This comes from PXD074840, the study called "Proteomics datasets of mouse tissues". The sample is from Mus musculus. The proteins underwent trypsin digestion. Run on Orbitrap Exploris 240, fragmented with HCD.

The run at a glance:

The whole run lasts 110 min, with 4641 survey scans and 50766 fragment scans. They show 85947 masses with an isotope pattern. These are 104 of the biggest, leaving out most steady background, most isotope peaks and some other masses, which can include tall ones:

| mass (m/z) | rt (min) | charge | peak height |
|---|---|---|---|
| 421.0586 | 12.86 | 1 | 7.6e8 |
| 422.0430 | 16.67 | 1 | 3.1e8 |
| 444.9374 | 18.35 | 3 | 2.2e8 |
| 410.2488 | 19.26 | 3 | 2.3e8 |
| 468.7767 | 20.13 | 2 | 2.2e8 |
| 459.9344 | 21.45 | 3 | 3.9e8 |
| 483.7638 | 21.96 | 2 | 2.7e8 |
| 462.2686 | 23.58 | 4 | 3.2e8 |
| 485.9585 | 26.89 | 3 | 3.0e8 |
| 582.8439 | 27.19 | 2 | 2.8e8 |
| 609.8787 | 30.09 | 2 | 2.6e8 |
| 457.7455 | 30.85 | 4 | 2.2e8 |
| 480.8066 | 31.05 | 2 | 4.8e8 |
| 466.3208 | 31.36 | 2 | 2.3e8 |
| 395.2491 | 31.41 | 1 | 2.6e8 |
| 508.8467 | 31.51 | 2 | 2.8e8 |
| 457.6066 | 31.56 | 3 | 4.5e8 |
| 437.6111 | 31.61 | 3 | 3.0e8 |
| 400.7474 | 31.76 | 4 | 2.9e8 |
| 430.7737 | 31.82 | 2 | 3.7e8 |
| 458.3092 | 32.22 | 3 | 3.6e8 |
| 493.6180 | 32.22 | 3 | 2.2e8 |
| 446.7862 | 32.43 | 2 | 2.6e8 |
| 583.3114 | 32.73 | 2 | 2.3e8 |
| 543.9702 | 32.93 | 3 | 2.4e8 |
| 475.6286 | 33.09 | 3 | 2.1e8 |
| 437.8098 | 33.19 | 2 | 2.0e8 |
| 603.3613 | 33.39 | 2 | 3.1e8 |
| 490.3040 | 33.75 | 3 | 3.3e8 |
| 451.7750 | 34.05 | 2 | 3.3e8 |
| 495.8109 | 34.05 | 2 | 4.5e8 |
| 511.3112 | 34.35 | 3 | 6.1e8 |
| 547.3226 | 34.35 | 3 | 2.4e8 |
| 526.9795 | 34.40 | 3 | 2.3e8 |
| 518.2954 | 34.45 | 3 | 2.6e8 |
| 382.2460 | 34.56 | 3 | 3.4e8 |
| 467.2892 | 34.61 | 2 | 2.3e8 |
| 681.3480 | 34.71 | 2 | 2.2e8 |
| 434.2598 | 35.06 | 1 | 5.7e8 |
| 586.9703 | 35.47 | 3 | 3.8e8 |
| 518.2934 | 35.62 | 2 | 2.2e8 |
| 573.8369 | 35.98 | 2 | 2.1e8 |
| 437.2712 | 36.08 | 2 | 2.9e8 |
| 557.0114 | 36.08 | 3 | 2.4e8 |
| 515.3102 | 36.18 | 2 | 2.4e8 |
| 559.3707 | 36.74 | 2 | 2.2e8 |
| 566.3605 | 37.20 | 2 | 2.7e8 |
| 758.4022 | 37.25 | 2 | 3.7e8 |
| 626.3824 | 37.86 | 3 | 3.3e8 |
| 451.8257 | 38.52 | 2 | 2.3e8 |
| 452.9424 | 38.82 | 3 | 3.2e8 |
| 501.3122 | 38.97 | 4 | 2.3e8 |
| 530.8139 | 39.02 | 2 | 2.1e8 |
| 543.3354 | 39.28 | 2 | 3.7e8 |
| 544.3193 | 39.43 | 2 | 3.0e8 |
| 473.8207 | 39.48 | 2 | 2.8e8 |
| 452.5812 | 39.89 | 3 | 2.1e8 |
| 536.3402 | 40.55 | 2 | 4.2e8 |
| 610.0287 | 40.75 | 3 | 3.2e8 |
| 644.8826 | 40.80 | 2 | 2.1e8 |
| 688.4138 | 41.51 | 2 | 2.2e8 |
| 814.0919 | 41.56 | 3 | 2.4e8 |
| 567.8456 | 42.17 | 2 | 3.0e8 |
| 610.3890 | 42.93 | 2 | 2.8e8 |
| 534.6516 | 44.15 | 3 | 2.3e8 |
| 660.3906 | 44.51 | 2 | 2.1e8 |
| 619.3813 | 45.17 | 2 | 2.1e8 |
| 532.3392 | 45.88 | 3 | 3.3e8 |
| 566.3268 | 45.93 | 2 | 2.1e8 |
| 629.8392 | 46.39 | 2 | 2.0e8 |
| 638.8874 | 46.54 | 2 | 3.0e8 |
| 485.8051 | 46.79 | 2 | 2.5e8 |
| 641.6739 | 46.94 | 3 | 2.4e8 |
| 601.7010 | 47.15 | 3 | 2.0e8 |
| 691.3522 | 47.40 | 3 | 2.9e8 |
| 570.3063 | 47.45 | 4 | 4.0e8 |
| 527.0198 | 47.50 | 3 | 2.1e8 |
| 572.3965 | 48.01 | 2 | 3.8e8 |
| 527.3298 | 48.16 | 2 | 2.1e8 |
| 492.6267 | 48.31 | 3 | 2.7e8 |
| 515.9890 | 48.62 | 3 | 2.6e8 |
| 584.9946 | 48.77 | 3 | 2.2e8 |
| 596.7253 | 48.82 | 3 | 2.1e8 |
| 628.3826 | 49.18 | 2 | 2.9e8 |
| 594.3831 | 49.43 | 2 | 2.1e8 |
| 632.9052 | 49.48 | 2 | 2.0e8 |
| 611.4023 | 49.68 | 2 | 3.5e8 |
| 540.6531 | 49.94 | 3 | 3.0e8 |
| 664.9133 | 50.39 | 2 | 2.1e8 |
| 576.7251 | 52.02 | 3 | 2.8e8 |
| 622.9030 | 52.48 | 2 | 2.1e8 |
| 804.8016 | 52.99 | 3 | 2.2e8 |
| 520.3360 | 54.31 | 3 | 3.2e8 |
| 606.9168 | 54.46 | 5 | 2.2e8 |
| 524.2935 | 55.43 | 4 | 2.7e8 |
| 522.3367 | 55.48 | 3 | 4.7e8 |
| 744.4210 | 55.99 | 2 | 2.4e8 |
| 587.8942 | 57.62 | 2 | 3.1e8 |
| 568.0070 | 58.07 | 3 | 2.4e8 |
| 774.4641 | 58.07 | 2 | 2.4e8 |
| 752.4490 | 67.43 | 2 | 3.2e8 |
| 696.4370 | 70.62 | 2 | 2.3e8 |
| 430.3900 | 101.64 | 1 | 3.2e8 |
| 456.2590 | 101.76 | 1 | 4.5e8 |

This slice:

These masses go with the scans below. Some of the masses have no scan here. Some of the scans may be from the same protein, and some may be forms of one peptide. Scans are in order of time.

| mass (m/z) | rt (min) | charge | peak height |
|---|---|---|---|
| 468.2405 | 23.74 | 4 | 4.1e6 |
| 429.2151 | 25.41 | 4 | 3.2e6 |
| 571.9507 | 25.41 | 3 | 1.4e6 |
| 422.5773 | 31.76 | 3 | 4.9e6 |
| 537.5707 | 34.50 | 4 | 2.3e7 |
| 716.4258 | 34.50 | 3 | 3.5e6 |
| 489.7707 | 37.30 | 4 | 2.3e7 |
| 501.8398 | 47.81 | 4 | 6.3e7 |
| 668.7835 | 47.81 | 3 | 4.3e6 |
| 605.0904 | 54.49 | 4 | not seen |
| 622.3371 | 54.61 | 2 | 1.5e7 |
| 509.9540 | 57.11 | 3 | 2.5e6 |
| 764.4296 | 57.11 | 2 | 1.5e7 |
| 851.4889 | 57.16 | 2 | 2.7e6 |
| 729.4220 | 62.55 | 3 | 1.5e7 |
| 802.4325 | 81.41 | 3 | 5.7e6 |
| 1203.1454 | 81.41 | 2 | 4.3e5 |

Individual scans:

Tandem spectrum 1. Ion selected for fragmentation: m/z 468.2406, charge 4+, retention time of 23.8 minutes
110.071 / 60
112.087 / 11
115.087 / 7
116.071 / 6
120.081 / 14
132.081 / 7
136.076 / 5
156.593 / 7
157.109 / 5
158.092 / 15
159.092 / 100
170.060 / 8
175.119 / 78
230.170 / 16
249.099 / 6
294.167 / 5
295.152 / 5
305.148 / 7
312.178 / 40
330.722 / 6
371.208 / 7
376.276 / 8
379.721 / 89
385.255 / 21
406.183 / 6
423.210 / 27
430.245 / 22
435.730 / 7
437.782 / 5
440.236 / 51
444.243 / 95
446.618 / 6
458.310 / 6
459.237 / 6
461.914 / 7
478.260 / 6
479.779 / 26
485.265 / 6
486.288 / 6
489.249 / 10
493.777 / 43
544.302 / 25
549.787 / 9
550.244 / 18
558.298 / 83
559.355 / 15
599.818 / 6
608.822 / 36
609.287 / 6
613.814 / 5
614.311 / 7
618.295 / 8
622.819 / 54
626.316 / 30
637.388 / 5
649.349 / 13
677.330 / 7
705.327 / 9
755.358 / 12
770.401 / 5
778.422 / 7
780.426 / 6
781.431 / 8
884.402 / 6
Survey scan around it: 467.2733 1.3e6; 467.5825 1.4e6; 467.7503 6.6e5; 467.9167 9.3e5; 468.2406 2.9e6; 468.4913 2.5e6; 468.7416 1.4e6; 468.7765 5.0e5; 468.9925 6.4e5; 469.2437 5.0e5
Best match: RK[+229.1629]EDEVEEWQHR (near certain, 99%)
From: Ezrin (Ezr, P26040)
Fragment assignments: 175.12 y_1, 312.18 y_2, 156.59 y_2++, 440.24 y_3, 626.32 y_4, 755.36 y_5, 884.40 y_6, 379.72 b_4++, 444.24 b_5++, 493.78 b_6++, 558.30 b_7++, 622.82 b_8++, 157.11 y_1-H2O, 158.09 y_1-NH3, 294.17 y_2-H2O, 295.15 y_2-NH3, 423.21 y_3-NH3, 609.29 y_4-NH3, 305.15 y_4-NH3++, 371.21 b_4-NH3++, 435.73 b_5-NH3++, 485.27 b_6-NH3++, 549.79 b_7-NH3++, 613.81 b_8-H2O++, 614.31 b_8-NH3++, 110.07 immonium H, 112.09 immonium R-NH3, 159.09 immonium W, 230.17 whole tag

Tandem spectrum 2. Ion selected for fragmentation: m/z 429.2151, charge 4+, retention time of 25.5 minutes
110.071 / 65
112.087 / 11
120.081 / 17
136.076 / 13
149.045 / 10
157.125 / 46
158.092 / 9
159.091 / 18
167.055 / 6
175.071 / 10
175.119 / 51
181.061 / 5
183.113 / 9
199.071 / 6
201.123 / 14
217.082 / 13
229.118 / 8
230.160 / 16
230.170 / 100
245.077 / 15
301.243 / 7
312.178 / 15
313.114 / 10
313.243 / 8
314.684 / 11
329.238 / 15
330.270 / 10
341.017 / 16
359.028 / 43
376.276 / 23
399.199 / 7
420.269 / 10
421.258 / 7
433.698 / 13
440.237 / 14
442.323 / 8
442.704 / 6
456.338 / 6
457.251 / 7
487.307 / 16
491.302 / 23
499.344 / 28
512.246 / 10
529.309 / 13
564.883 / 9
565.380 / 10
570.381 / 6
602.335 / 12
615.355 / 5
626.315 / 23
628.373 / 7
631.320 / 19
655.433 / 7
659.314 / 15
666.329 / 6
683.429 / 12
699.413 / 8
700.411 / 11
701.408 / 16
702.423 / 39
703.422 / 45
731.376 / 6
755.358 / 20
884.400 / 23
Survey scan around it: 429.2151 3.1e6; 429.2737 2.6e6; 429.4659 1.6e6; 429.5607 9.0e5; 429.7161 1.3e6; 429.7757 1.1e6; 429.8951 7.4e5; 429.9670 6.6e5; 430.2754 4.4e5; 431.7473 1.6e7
Relative to scan 1, the neutral mass is about 156.10 Da lighter. The peaks in common include scan 1's y_1, y_2, y_3, y_4, y_5 and y_6.
Best match: K[+229.1629]EDEVEEWQHR (near certain, 98%)
From: Ezrin (Ezr, P26040)
Fragment assignments: 175.12 y_1, 312.18 y_2, 440.24 y_3, 626.32 y_4, 755.36 y_5, 884.40 y_6, 442.70 y_6++, 487.31 b_2, 602.34 b_3, 731.38 b_4, 158.09 y_1-NH3, 433.70 y_6-H2O++, 330.27 a_1, 110.07 immonium H, 112.09 immonium R-NH3, 159.09 immonium W, 230.17 whole tag

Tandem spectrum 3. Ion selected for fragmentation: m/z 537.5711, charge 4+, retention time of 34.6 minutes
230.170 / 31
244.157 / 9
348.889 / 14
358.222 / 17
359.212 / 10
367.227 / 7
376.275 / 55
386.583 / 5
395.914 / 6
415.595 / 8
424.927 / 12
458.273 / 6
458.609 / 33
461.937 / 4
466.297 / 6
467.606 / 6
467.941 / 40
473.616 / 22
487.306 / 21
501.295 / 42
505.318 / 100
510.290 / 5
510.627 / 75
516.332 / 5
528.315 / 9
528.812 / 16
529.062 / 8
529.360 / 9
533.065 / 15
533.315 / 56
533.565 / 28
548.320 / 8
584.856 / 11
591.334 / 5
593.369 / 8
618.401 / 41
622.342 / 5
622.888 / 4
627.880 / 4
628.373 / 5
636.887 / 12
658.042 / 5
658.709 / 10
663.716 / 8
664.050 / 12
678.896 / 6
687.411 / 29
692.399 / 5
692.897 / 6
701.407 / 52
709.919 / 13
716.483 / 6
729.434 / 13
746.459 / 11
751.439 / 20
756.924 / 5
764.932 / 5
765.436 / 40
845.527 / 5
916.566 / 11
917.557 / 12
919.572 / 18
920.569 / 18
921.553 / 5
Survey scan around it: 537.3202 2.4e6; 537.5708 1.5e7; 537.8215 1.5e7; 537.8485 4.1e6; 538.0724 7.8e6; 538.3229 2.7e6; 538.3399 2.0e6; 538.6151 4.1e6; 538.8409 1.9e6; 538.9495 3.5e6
Best match: [+229.1629]-RAEK[+229.1629]ELSEQIEK[+229.1629] (near certain, 99%)
From: Ezrin (Ezr, P26040)
Fragment assignments: 376.28 y_1, 505.32 y_2, 618.40 y_3, 746.46 y_4, 358.22 b_5+++, 593.37 b_6++, 395.91 b_6+++, 636.89 b_7++, 424.93 b_7+++, 701.41 b_8++, 467.94 b_8+++, 765.44 b_9++, 510.63 b_9+++, 548.32 b_10+++, 591.33 b_11+++, 487.31 y_2-H2O, 244.16 y_2-H2O++, 729.43 y_4-NH3, 528.32 b_5-NH3++, 584.86 b_6-NH3++, 627.88 b_7-H2O++, 628.37 b_7-NH3++, 692.40 b_8-H2O++, 692.90 b_8-NH3++, 756.92 b_9-NH3++, 533.07 precursor-H2O++++, 533.32 precursor-NH3++++, 230.17 whole tag, 533.57 precursor-NH3++++ isotope

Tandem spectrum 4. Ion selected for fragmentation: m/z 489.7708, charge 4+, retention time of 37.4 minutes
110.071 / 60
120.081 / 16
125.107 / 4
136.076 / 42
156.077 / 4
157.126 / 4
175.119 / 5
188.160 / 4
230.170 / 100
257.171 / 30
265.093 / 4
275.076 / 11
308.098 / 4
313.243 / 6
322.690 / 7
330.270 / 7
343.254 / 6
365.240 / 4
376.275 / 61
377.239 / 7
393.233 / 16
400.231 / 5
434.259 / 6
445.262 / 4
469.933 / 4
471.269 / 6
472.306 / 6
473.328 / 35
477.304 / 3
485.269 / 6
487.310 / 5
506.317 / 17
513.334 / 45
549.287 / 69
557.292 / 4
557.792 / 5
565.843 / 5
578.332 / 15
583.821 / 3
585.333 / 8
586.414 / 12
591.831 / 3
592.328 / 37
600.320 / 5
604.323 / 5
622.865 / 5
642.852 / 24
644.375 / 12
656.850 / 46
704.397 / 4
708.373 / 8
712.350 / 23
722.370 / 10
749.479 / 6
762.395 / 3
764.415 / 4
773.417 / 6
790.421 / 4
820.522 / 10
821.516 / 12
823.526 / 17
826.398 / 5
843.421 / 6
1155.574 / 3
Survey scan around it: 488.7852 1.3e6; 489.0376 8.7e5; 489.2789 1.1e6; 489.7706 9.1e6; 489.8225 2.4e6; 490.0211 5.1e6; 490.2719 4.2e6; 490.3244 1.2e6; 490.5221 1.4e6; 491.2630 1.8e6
Best match: [+229.1629]-FGDYNK[+229.1629]EMHK[+229.1629] (near certain, 99%)
From: Ezrin (Ezr, P26040)
Fragment assignments: 376.28 y_1, 513.33 y_2, 257.17 y_2++, 644.38 y_3, 322.69 y_3++, 773.42 y_4, 565.84 y_5++, 622.87 y_6++, 704.40 y_7++, 469.93 y_7+++, 790.42 y_9++, 377.24 b_1, 434.26 b_2, 549.29 b_3, 712.35 b_4, 826.40 b_5, 592.33 b_6++, 656.85 b_7++, 722.37 b_8++, 583.82 b_6-NH3++, 485.27 precursor-H2O++++, 472.31 int. NK[+229.1629], 487.31 int. K[+229.1629]E, 764.42 int. YNK[+229.1629]E, 110.07 immonium H, 120.08 immonium F, 136.08 immonium Y, 230.17 whole tag

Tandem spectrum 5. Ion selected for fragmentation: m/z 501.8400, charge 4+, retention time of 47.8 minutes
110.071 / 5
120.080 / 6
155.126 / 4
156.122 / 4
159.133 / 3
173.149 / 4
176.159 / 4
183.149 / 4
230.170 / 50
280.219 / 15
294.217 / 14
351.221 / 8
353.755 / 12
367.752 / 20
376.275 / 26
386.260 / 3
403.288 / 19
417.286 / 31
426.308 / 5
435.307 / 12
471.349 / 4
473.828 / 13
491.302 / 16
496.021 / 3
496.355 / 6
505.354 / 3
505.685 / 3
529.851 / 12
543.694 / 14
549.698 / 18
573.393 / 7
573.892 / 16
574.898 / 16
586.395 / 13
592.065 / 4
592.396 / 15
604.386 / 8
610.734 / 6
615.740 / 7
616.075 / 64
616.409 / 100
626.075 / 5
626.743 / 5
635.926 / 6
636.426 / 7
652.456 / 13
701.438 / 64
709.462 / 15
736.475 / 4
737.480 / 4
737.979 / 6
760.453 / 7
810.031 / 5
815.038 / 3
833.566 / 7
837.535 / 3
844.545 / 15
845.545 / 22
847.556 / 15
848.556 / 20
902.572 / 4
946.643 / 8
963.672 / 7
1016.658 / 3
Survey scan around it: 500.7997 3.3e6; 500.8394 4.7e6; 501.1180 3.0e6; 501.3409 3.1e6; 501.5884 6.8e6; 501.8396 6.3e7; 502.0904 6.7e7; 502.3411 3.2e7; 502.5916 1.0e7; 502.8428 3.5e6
Best match: [+229.1629]-K[+229.1629]FVIK[+229.1629]PIDK[+229.1629] (near certain, 99%)
From: Ezrin (Ezr, P26040) (or a close relative)
Fragment assignments: 376.28 y_1, 491.30 y_2, 604.39 y_3, 701.44 y_4, 351.22 y_4++, 529.85 y_5++, 586.40 y_6++, 635.93 y_7++, 709.46 y_8++, 294.22 b_1++, 367.75 b_2++, 833.57 b_3, 417.29 b_3++, 946.64 b_4, 473.83 b_4++, 652.46 b_5++, 435.31 b_5+++, 505.35 b_7+++, 815.04 b_8++, 543.69 b_8+++, 120.08 immonium F, 230.17 whole tag, 505.69 b_7+++ isotope, 636.43 y_7++ isotope

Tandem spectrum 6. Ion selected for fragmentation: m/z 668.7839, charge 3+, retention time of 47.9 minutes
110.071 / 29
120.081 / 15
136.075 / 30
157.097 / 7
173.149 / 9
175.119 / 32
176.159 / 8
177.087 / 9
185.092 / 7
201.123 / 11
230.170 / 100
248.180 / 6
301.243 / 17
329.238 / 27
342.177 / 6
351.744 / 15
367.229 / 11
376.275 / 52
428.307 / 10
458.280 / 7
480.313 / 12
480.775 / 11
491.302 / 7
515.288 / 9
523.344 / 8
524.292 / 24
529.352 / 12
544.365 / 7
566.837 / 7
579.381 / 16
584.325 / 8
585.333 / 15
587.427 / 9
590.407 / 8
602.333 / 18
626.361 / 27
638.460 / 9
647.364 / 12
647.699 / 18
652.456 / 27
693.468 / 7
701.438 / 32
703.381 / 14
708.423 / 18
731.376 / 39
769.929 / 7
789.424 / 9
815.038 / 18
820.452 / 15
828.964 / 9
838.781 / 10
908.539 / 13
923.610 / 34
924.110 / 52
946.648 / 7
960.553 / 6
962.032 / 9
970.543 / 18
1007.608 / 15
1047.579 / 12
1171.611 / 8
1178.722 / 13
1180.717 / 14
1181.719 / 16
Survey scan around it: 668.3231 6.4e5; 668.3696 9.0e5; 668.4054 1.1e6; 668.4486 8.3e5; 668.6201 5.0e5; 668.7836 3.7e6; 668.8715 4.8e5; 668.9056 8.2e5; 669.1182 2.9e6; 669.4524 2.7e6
Same neutral mass as scan 5, at another charge and at about the same time. Recurring here: scan 5's b_4, b_5++, b_8++, y_1, y_2 and y_4.
Best match: [+229.1629]-K[+229.1629]FVIK[+229.1629]PIDK[+229.1629] (near certain, 99%)
From: Ezrin (Ezr, P26040) (or a close relative)
Fragment assignments: 376.28 y_1, 491.30 y_2, 701.44 y_4, 587.43 b_1, 946.65 b_4, 652.46 b_5++, 815.04 b_8++, 120.08 immonium F, 230.17 whole tag
Probable co-eluting peptide: [+229.1629]-VVTVGQFK[+229.1629]/2 at m/z 668.42, with 428.31 b_2, 523.34 y_2, 529.35 b_3, 708.42 y_4, 908.54 y_6, 1007.61 y_7

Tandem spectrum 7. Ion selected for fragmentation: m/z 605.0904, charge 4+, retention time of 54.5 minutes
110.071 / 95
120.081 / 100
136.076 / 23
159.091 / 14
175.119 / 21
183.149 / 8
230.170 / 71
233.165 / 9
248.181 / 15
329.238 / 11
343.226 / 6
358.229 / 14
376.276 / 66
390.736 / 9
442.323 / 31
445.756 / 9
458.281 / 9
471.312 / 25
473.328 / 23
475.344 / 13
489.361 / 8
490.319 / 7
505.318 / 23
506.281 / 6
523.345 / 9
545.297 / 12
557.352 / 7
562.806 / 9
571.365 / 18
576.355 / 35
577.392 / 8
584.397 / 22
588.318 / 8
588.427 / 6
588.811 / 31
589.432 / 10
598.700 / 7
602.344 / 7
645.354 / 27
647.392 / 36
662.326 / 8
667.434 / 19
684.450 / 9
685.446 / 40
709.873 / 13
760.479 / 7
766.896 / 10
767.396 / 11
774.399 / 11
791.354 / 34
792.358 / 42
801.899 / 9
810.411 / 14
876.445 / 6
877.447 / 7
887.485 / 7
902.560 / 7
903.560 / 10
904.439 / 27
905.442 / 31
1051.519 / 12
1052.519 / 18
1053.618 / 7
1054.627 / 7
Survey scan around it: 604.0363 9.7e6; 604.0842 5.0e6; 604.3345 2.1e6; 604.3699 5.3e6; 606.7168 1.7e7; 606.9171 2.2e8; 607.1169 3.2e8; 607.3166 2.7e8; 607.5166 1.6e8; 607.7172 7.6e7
Best match: [+229.1629]-QLLTLSNELSQARDENK[+229.1629] (near certain, 99%)
From: Ezrin (Ezr, P26040)
Fragment assignments: 376.28 y_1, 490.32 y_2, 545.30 y_7++, 588.81 y_8++, 645.35 y_9++, 709.87 y_10++, 766.90 y_11++, 810.41 y_12++, 358.23 b_1, 471.31 b_2, 584.40 b_3, 685.45 b_4, 801.90 y_12-NH3++, 667.43 b_4-H2O, 230.17 whole tag, 767.40 y_11++ isotope

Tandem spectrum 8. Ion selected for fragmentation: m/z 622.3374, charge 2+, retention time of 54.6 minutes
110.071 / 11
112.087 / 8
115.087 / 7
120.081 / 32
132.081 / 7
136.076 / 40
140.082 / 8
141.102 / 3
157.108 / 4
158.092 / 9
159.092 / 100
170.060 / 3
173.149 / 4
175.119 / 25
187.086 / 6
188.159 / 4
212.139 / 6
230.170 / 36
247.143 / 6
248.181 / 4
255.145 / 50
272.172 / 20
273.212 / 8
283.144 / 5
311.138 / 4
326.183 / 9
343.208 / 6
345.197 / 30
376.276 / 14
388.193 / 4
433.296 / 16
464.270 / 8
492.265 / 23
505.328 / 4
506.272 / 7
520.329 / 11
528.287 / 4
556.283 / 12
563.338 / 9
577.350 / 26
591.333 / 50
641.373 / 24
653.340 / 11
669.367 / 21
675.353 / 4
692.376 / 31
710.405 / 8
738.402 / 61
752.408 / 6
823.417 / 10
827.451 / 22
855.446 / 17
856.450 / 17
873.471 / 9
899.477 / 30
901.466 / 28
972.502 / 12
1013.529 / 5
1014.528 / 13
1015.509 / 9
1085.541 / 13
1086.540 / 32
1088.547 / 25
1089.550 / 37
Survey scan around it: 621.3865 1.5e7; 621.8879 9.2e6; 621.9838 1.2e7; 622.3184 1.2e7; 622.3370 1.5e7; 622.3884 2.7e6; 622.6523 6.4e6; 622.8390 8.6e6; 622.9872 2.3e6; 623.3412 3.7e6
Best match: [+229.1629]-DFVFYAPR (near certain, 99%)
From: Ezrin (Ezr, P26040) (or a close relative)
Fragment assignments: 175.12 y_1, 272.17 y_2, 343.21 y_3, 506.27 y_4, 653.34 y_5, 752.41 y_6, 899.48 y_7, 345.20 b_1, 492.27 b_2, 591.33 b_3, 738.40 b_4, 901.47 b_5, 972.50 b_6, 157.11 y_1-H2O, 158.09 y_1-NH3, 255.15 y_2-NH3, 326.18 y_3-NH3, 464.27 a_2, 563.34 a_3, 710.41 a_4, 873.47 a_5, 247.14 int. FV, 283.14 int. FY-CO, 311.14 int. FY, 112.09 immonium R-NH3, 120.08 immonium F, 136.08 immonium Y, 230.17 whole tag

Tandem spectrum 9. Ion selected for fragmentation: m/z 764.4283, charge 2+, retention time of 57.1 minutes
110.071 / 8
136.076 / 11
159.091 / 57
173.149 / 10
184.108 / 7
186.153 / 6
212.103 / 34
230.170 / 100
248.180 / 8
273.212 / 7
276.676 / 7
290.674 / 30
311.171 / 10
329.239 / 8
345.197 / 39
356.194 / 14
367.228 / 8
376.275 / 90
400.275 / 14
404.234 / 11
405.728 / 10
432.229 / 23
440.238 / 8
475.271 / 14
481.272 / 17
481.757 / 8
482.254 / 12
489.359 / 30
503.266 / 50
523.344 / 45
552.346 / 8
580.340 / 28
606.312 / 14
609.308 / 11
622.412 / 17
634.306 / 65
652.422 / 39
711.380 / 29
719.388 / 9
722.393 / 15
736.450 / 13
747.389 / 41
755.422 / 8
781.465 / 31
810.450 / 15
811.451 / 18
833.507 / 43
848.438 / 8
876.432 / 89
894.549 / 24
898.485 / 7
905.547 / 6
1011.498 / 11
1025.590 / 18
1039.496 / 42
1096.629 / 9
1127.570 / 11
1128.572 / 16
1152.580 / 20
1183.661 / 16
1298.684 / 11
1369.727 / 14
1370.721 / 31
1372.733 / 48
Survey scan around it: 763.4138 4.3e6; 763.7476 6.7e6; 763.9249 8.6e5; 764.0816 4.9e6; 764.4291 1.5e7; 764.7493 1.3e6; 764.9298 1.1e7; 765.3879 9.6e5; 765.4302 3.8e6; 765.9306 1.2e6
Best match: [+229.1629]-DSAMLEYLK[+229.1629] (near certain, 99%)
From: Ezrin (Ezr, P26040)
Fragment assignments: 376.28 y_1, 489.36 y_2, 652.42 y_3, 781.47 y_4, 894.55 y_5, 1025.59 y_6, 1096.63 y_7, 1183.66 y_8, 345.20 b_1, 432.23 b_2, 503.27 b_3, 634.31 b_4, 747.39 b_5, 876.43 b_6, 1039.50 b_7, 1152.58 b_8, 404.23 a_2, 475.27 a_3, 606.31 a_4, 848.44 a_6, 1011.50 a_7, 755.42 precursor-H2O++, 136.08 immonium Y, 230.17 whole tag
Probable co-eluting peptide: [+229.1629]-HNVMVSTEWAAPNVFK[+229.1629]/3 at m/z 763.41, with 481.27 b_2, 523.34 y_2, 580.34 b_3, 622.41 y_3, 711.38 b_4, 736.45 y_4, 810.45 b_5, 833.51 y_5, 1127.57 b_8

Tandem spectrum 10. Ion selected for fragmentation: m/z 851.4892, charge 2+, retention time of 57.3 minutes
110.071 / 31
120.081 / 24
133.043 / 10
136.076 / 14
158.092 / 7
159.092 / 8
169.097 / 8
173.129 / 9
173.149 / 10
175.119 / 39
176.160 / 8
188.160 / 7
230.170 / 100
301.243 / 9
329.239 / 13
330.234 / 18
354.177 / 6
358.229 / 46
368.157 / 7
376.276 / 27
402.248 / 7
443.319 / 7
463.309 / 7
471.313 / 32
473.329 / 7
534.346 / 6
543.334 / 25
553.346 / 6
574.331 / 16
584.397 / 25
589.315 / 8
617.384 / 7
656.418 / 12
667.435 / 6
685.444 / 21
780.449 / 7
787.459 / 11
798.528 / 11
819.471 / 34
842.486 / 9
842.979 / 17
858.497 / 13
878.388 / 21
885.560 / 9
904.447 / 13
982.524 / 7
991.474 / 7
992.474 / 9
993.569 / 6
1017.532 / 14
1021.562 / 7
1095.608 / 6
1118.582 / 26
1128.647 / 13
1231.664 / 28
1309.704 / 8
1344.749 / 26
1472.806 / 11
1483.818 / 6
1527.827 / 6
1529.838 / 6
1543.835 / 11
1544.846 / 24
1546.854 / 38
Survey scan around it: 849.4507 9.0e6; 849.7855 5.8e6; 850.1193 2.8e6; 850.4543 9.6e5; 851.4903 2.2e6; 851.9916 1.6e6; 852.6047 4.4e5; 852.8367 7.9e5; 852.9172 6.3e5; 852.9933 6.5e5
Compared with scan 7, this peptide measures about 715.37 Da lighter. Shared peaks include that scan's b_1, b_2, b_3 and b_4.
Best match: [+229.1629]-QLLTLSNELSQAR (near certain, 99%)
From: Ezrin (Ezr, P26040)
Fragment assignments: 175.12 y_1, 574.33 y_5, 904.45 y_8, 1017.53 y_9, 1118.58 y_10, 1231.66 y_11, 1344.75 y_12, 358.23 b_1, 471.31 b_2, 584.40 b_3, 685.44 b_4, 798.53 b_5, 885.56 b_6, 1128.65 b_8, 158.09 y_1-NH3, 667.44 b_4-H2O, 330.23 a_1, 443.32 a_2, 842.49 precursor-H2O++, 842.98 precursor-NH3++, 230.17 whole tag

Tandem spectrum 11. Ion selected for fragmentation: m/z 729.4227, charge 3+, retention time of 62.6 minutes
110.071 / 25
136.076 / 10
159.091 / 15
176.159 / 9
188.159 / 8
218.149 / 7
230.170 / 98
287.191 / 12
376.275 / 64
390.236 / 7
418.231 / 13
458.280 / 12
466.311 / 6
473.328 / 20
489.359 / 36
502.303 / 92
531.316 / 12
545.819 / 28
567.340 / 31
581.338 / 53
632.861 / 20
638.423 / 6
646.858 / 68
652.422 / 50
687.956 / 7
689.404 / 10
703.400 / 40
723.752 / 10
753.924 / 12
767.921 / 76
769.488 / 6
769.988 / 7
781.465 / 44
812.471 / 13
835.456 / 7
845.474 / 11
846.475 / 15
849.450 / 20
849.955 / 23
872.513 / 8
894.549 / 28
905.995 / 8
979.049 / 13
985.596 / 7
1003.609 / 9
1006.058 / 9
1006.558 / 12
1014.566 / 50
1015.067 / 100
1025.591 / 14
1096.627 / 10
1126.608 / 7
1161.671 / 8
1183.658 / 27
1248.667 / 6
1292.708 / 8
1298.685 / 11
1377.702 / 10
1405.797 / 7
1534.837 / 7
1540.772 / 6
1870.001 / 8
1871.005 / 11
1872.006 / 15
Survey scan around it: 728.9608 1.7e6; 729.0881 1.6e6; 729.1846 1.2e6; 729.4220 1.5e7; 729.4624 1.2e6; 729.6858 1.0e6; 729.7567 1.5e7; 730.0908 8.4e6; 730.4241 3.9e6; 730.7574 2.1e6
Compared with scan 9, this peptide measures about 658.40 Da heavier. Recurring here: scan 9's y_1, y_2, y_3, y_4, y_5, y_6, y_7 and y_8. Shifted by that mass: that scan's b_1 to 1003.61 (b_5 here), b_3 to 1161.67 (b_7 here), b_4 to 1292.71 (b_8 here), b_5 to 1405.80 (b_9 here), b_6 to 1534.84 (b_10 here).
Best match: [+229.1629]-GMLK[+229.1629]DSAMLEYLK[+229.1629] (near certain, 99%)
From: Ezrin (Ezr, P26040)
Fragment assignments: 376.28 y_1, 489.36 y_2, 652.42 y_3, 781.47 y_4, 894.55 y_5, 1025.59 y_6, 1096.63 y_7, 1183.66 y_8, 1298.69 y_9, 287.19 b_1, 418.23 b_2, 531.32 b_3, 1003.61 b_5, 502.30 b_5++, 545.82 b_6++, 1161.67 b_7, 581.34 b_7++, 1292.71 b_8, 646.86 b_8++, 1405.80 b_9, 703.40 b_9++, 1534.84 b_10, 767.92 b_10++, 849.45 b_11++, 906.00 b_12++, 985.60 b_5-H2O, 390.24 a_2, 723.75 precursor-NH3+++, 136.08 immonium Y, 230.17 whole tag, 849.96 b_11++ isotope

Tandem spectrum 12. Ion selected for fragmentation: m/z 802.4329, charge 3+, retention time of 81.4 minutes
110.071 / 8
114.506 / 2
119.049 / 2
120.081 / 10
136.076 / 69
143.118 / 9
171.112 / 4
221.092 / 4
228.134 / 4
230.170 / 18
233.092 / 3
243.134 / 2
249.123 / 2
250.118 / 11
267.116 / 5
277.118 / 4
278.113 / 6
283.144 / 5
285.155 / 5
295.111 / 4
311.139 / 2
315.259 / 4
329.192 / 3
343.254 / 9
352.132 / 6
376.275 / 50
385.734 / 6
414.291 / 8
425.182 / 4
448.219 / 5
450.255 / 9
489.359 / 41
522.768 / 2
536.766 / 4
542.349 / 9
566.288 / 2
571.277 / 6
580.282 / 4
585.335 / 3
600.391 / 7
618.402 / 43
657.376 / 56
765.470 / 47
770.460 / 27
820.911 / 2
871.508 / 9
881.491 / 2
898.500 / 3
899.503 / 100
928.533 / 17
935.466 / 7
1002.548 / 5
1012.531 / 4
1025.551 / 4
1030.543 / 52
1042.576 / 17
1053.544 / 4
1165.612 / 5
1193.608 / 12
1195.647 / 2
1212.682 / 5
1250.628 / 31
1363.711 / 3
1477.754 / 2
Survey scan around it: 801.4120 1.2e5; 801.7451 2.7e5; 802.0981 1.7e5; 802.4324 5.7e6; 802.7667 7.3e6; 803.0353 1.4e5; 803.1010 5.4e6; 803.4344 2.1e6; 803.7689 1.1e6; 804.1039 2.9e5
Best match: [+229.1629]-IAQDLEMYGINYFEIK[+229.1629] (near certain, 99%)
From: Ezrin (Ezr, P26040)
Fragment assignments: 376.28 y_1, 489.36 y_2, 618.40 y_3, 765.47 y_4, 928.53 y_5, 1042.58 y_6, 1212.68 y_8, 343.25 b_1, 414.29 b_2, 542.35 b_3, 657.38 b_4, 770.46 b_5, 899.50 b_6, 1030.54 b_7, 1193.61 b_8, 1250.63 b_9, 1363.71 b_10, 1477.75 b_11, 600.39 y_3-H2O, 1025.55 y_6-NH3, 1195.65 y_8-NH3, 881.49 b_6-H2O, 1012.53 b_7-H2O, 315.26 a_1, 871.51 a_6, 1002.55 a_7, 1165.61 a_8, 143.12 int. GI-CO, 171.11 int. GI, 221.09 int. YG, 228.13 int. IN, 243.13 int. LE, 249.12 int. FE-CO, 250.12 int. NY-CO, 267.12 int. MY-CO, 277.12 int. FE, 278.11 int. NY, 283.14 int. YF-CO, 285.16 int. GIN, 295.11 int. MY, 311.14 int. YF, 352.13 int. MYG, 425.18 int. NYF, 448.22 int. YGIN, 120.08 immonium F, 136.08 immonium Y, 230.17 whole tag

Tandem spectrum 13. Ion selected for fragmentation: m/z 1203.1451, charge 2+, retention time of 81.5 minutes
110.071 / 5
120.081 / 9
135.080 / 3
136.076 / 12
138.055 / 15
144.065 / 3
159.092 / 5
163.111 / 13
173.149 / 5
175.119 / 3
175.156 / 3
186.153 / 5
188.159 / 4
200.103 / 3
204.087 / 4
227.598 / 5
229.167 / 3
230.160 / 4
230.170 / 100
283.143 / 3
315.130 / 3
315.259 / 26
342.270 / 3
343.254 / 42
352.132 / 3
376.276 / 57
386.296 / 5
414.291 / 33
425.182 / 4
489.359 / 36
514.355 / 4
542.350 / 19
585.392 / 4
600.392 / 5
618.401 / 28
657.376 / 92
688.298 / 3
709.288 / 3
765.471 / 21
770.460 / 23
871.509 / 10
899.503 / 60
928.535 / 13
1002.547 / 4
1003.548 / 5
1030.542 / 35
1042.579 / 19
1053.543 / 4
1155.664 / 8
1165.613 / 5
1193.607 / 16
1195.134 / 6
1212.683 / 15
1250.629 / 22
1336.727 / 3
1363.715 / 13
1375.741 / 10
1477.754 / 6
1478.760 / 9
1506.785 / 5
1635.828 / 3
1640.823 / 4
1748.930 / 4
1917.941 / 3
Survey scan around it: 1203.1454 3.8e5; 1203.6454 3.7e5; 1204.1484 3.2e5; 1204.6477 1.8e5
The same neutral mass as scan 12, in a different charge state and at about the same time. Recurring here: scan 12's b_11, y_1, y_2, y_3, y_4, y_5, y_6 and y_8.
Best match: [+229.1629]-IAQDLEMYGINYFEIK[+229.1629] (near certain, 99%)
From: Ezrin (Ezr, P26040)
Fragment assignments: 376.28 y_1, 489.36 y_2, 618.40 y_3, 765.47 y_4, 928.54 y_5, 1042.58 y_6, 1155.66 y_7, 1212.68 y_8, 1375.74 y_9, 1506.79 y_10, 1635.83 y_11, 343.25 b_1, 414.29 b_2, 542.35 b_3, 657.38 b_4, 770.46 b_5, 899.50 b_6, 1030.54 b_7, 1193.61 b_8, 1250.63 b_9, 1363.72 b_10, 1477.75 b_11, 1640.82 b_12, 600.39 y_3-H2O, 315.26 a_1, 386.30 a_2, 514.36 a_3, 871.51 a_6, 1002.55 a_7, 1165.61 a_8, 200.10 int. AQ, 315.13 int. AQD, 352.13 int. MYG, 425.18 int. NYF, 120.08 immonium F, 136.08 immonium Y, 230.17 whole tag, 1003.55 a_7 isotope, 1478.76 b_11 isotope

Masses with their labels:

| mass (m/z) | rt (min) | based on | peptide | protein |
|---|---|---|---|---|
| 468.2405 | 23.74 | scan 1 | RK[+229.1629]EDEVEEWQHR | Ezr |
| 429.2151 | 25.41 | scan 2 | K[+229.1629]EDEVEEWQHR | Ezr |
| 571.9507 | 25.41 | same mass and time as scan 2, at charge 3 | K[+229.1629]EDEVEEWQHR | Ezr |
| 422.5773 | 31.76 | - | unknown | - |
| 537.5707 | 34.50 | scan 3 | [+229.1629]-RAEK[+229.1629]ELSEQIEK[+229.1629] | Ezr |
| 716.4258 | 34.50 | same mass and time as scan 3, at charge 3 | [+229.1629]-RAEK[+229.1629]ELSEQIEK[+229.1629] | Ezr |
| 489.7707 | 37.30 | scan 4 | [+229.1629]-FGDYNK[+229.1629]EMHK[+229.1629] | Ezr |
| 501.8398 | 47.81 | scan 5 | [+229.1629]-K[+229.1629]FVIK[+229.1629]PIDK[+229.1629] | Ezr (or a close relative) |
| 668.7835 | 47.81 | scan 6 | [+229.1629]-K[+229.1629]FVIK[+229.1629]PIDK[+229.1629] | Ezr (or a close relative) |
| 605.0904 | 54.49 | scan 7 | [+229.1629]-QLLTLSNELSQARDENK[+229.1629] | Ezr |
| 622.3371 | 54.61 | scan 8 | [+229.1629]-DFVFYAPR | Ezr (or a close relative) |
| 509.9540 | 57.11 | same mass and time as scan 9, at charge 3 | [+229.1629]-DSAMLEYLK[+229.1629] | Ezr |
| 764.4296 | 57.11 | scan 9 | [+229.1629]-DSAMLEYLK[+229.1629] | Ezr |
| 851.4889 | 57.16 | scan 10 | [+229.1629]-QLLTLSNELSQAR | Ezr |
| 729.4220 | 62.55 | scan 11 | [+229.1629]-GMLK[+229.1629]DSAMLEYLK[+229.1629] | Ezr |
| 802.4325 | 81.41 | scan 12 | [+229.1629]-IAQDLEMYGINYFEIK[+229.1629] | Ezr |
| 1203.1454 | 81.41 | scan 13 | [+229.1629]-IAQDLEMYGINYFEIK[+229.1629] | Ezr |

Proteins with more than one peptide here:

- Scans 1, 2, 3, 4, 5, 6, 7, 8, 9, 10, 11, 12 and 13: 11 peptides of Ezrin (Ezr, P26040). These scans cover residues 134-143, 181-209, 254-262, 266-273, 360-371, 437-448 and 530-546 of its 586 residues. 2 of the peptides could also come from a close relative.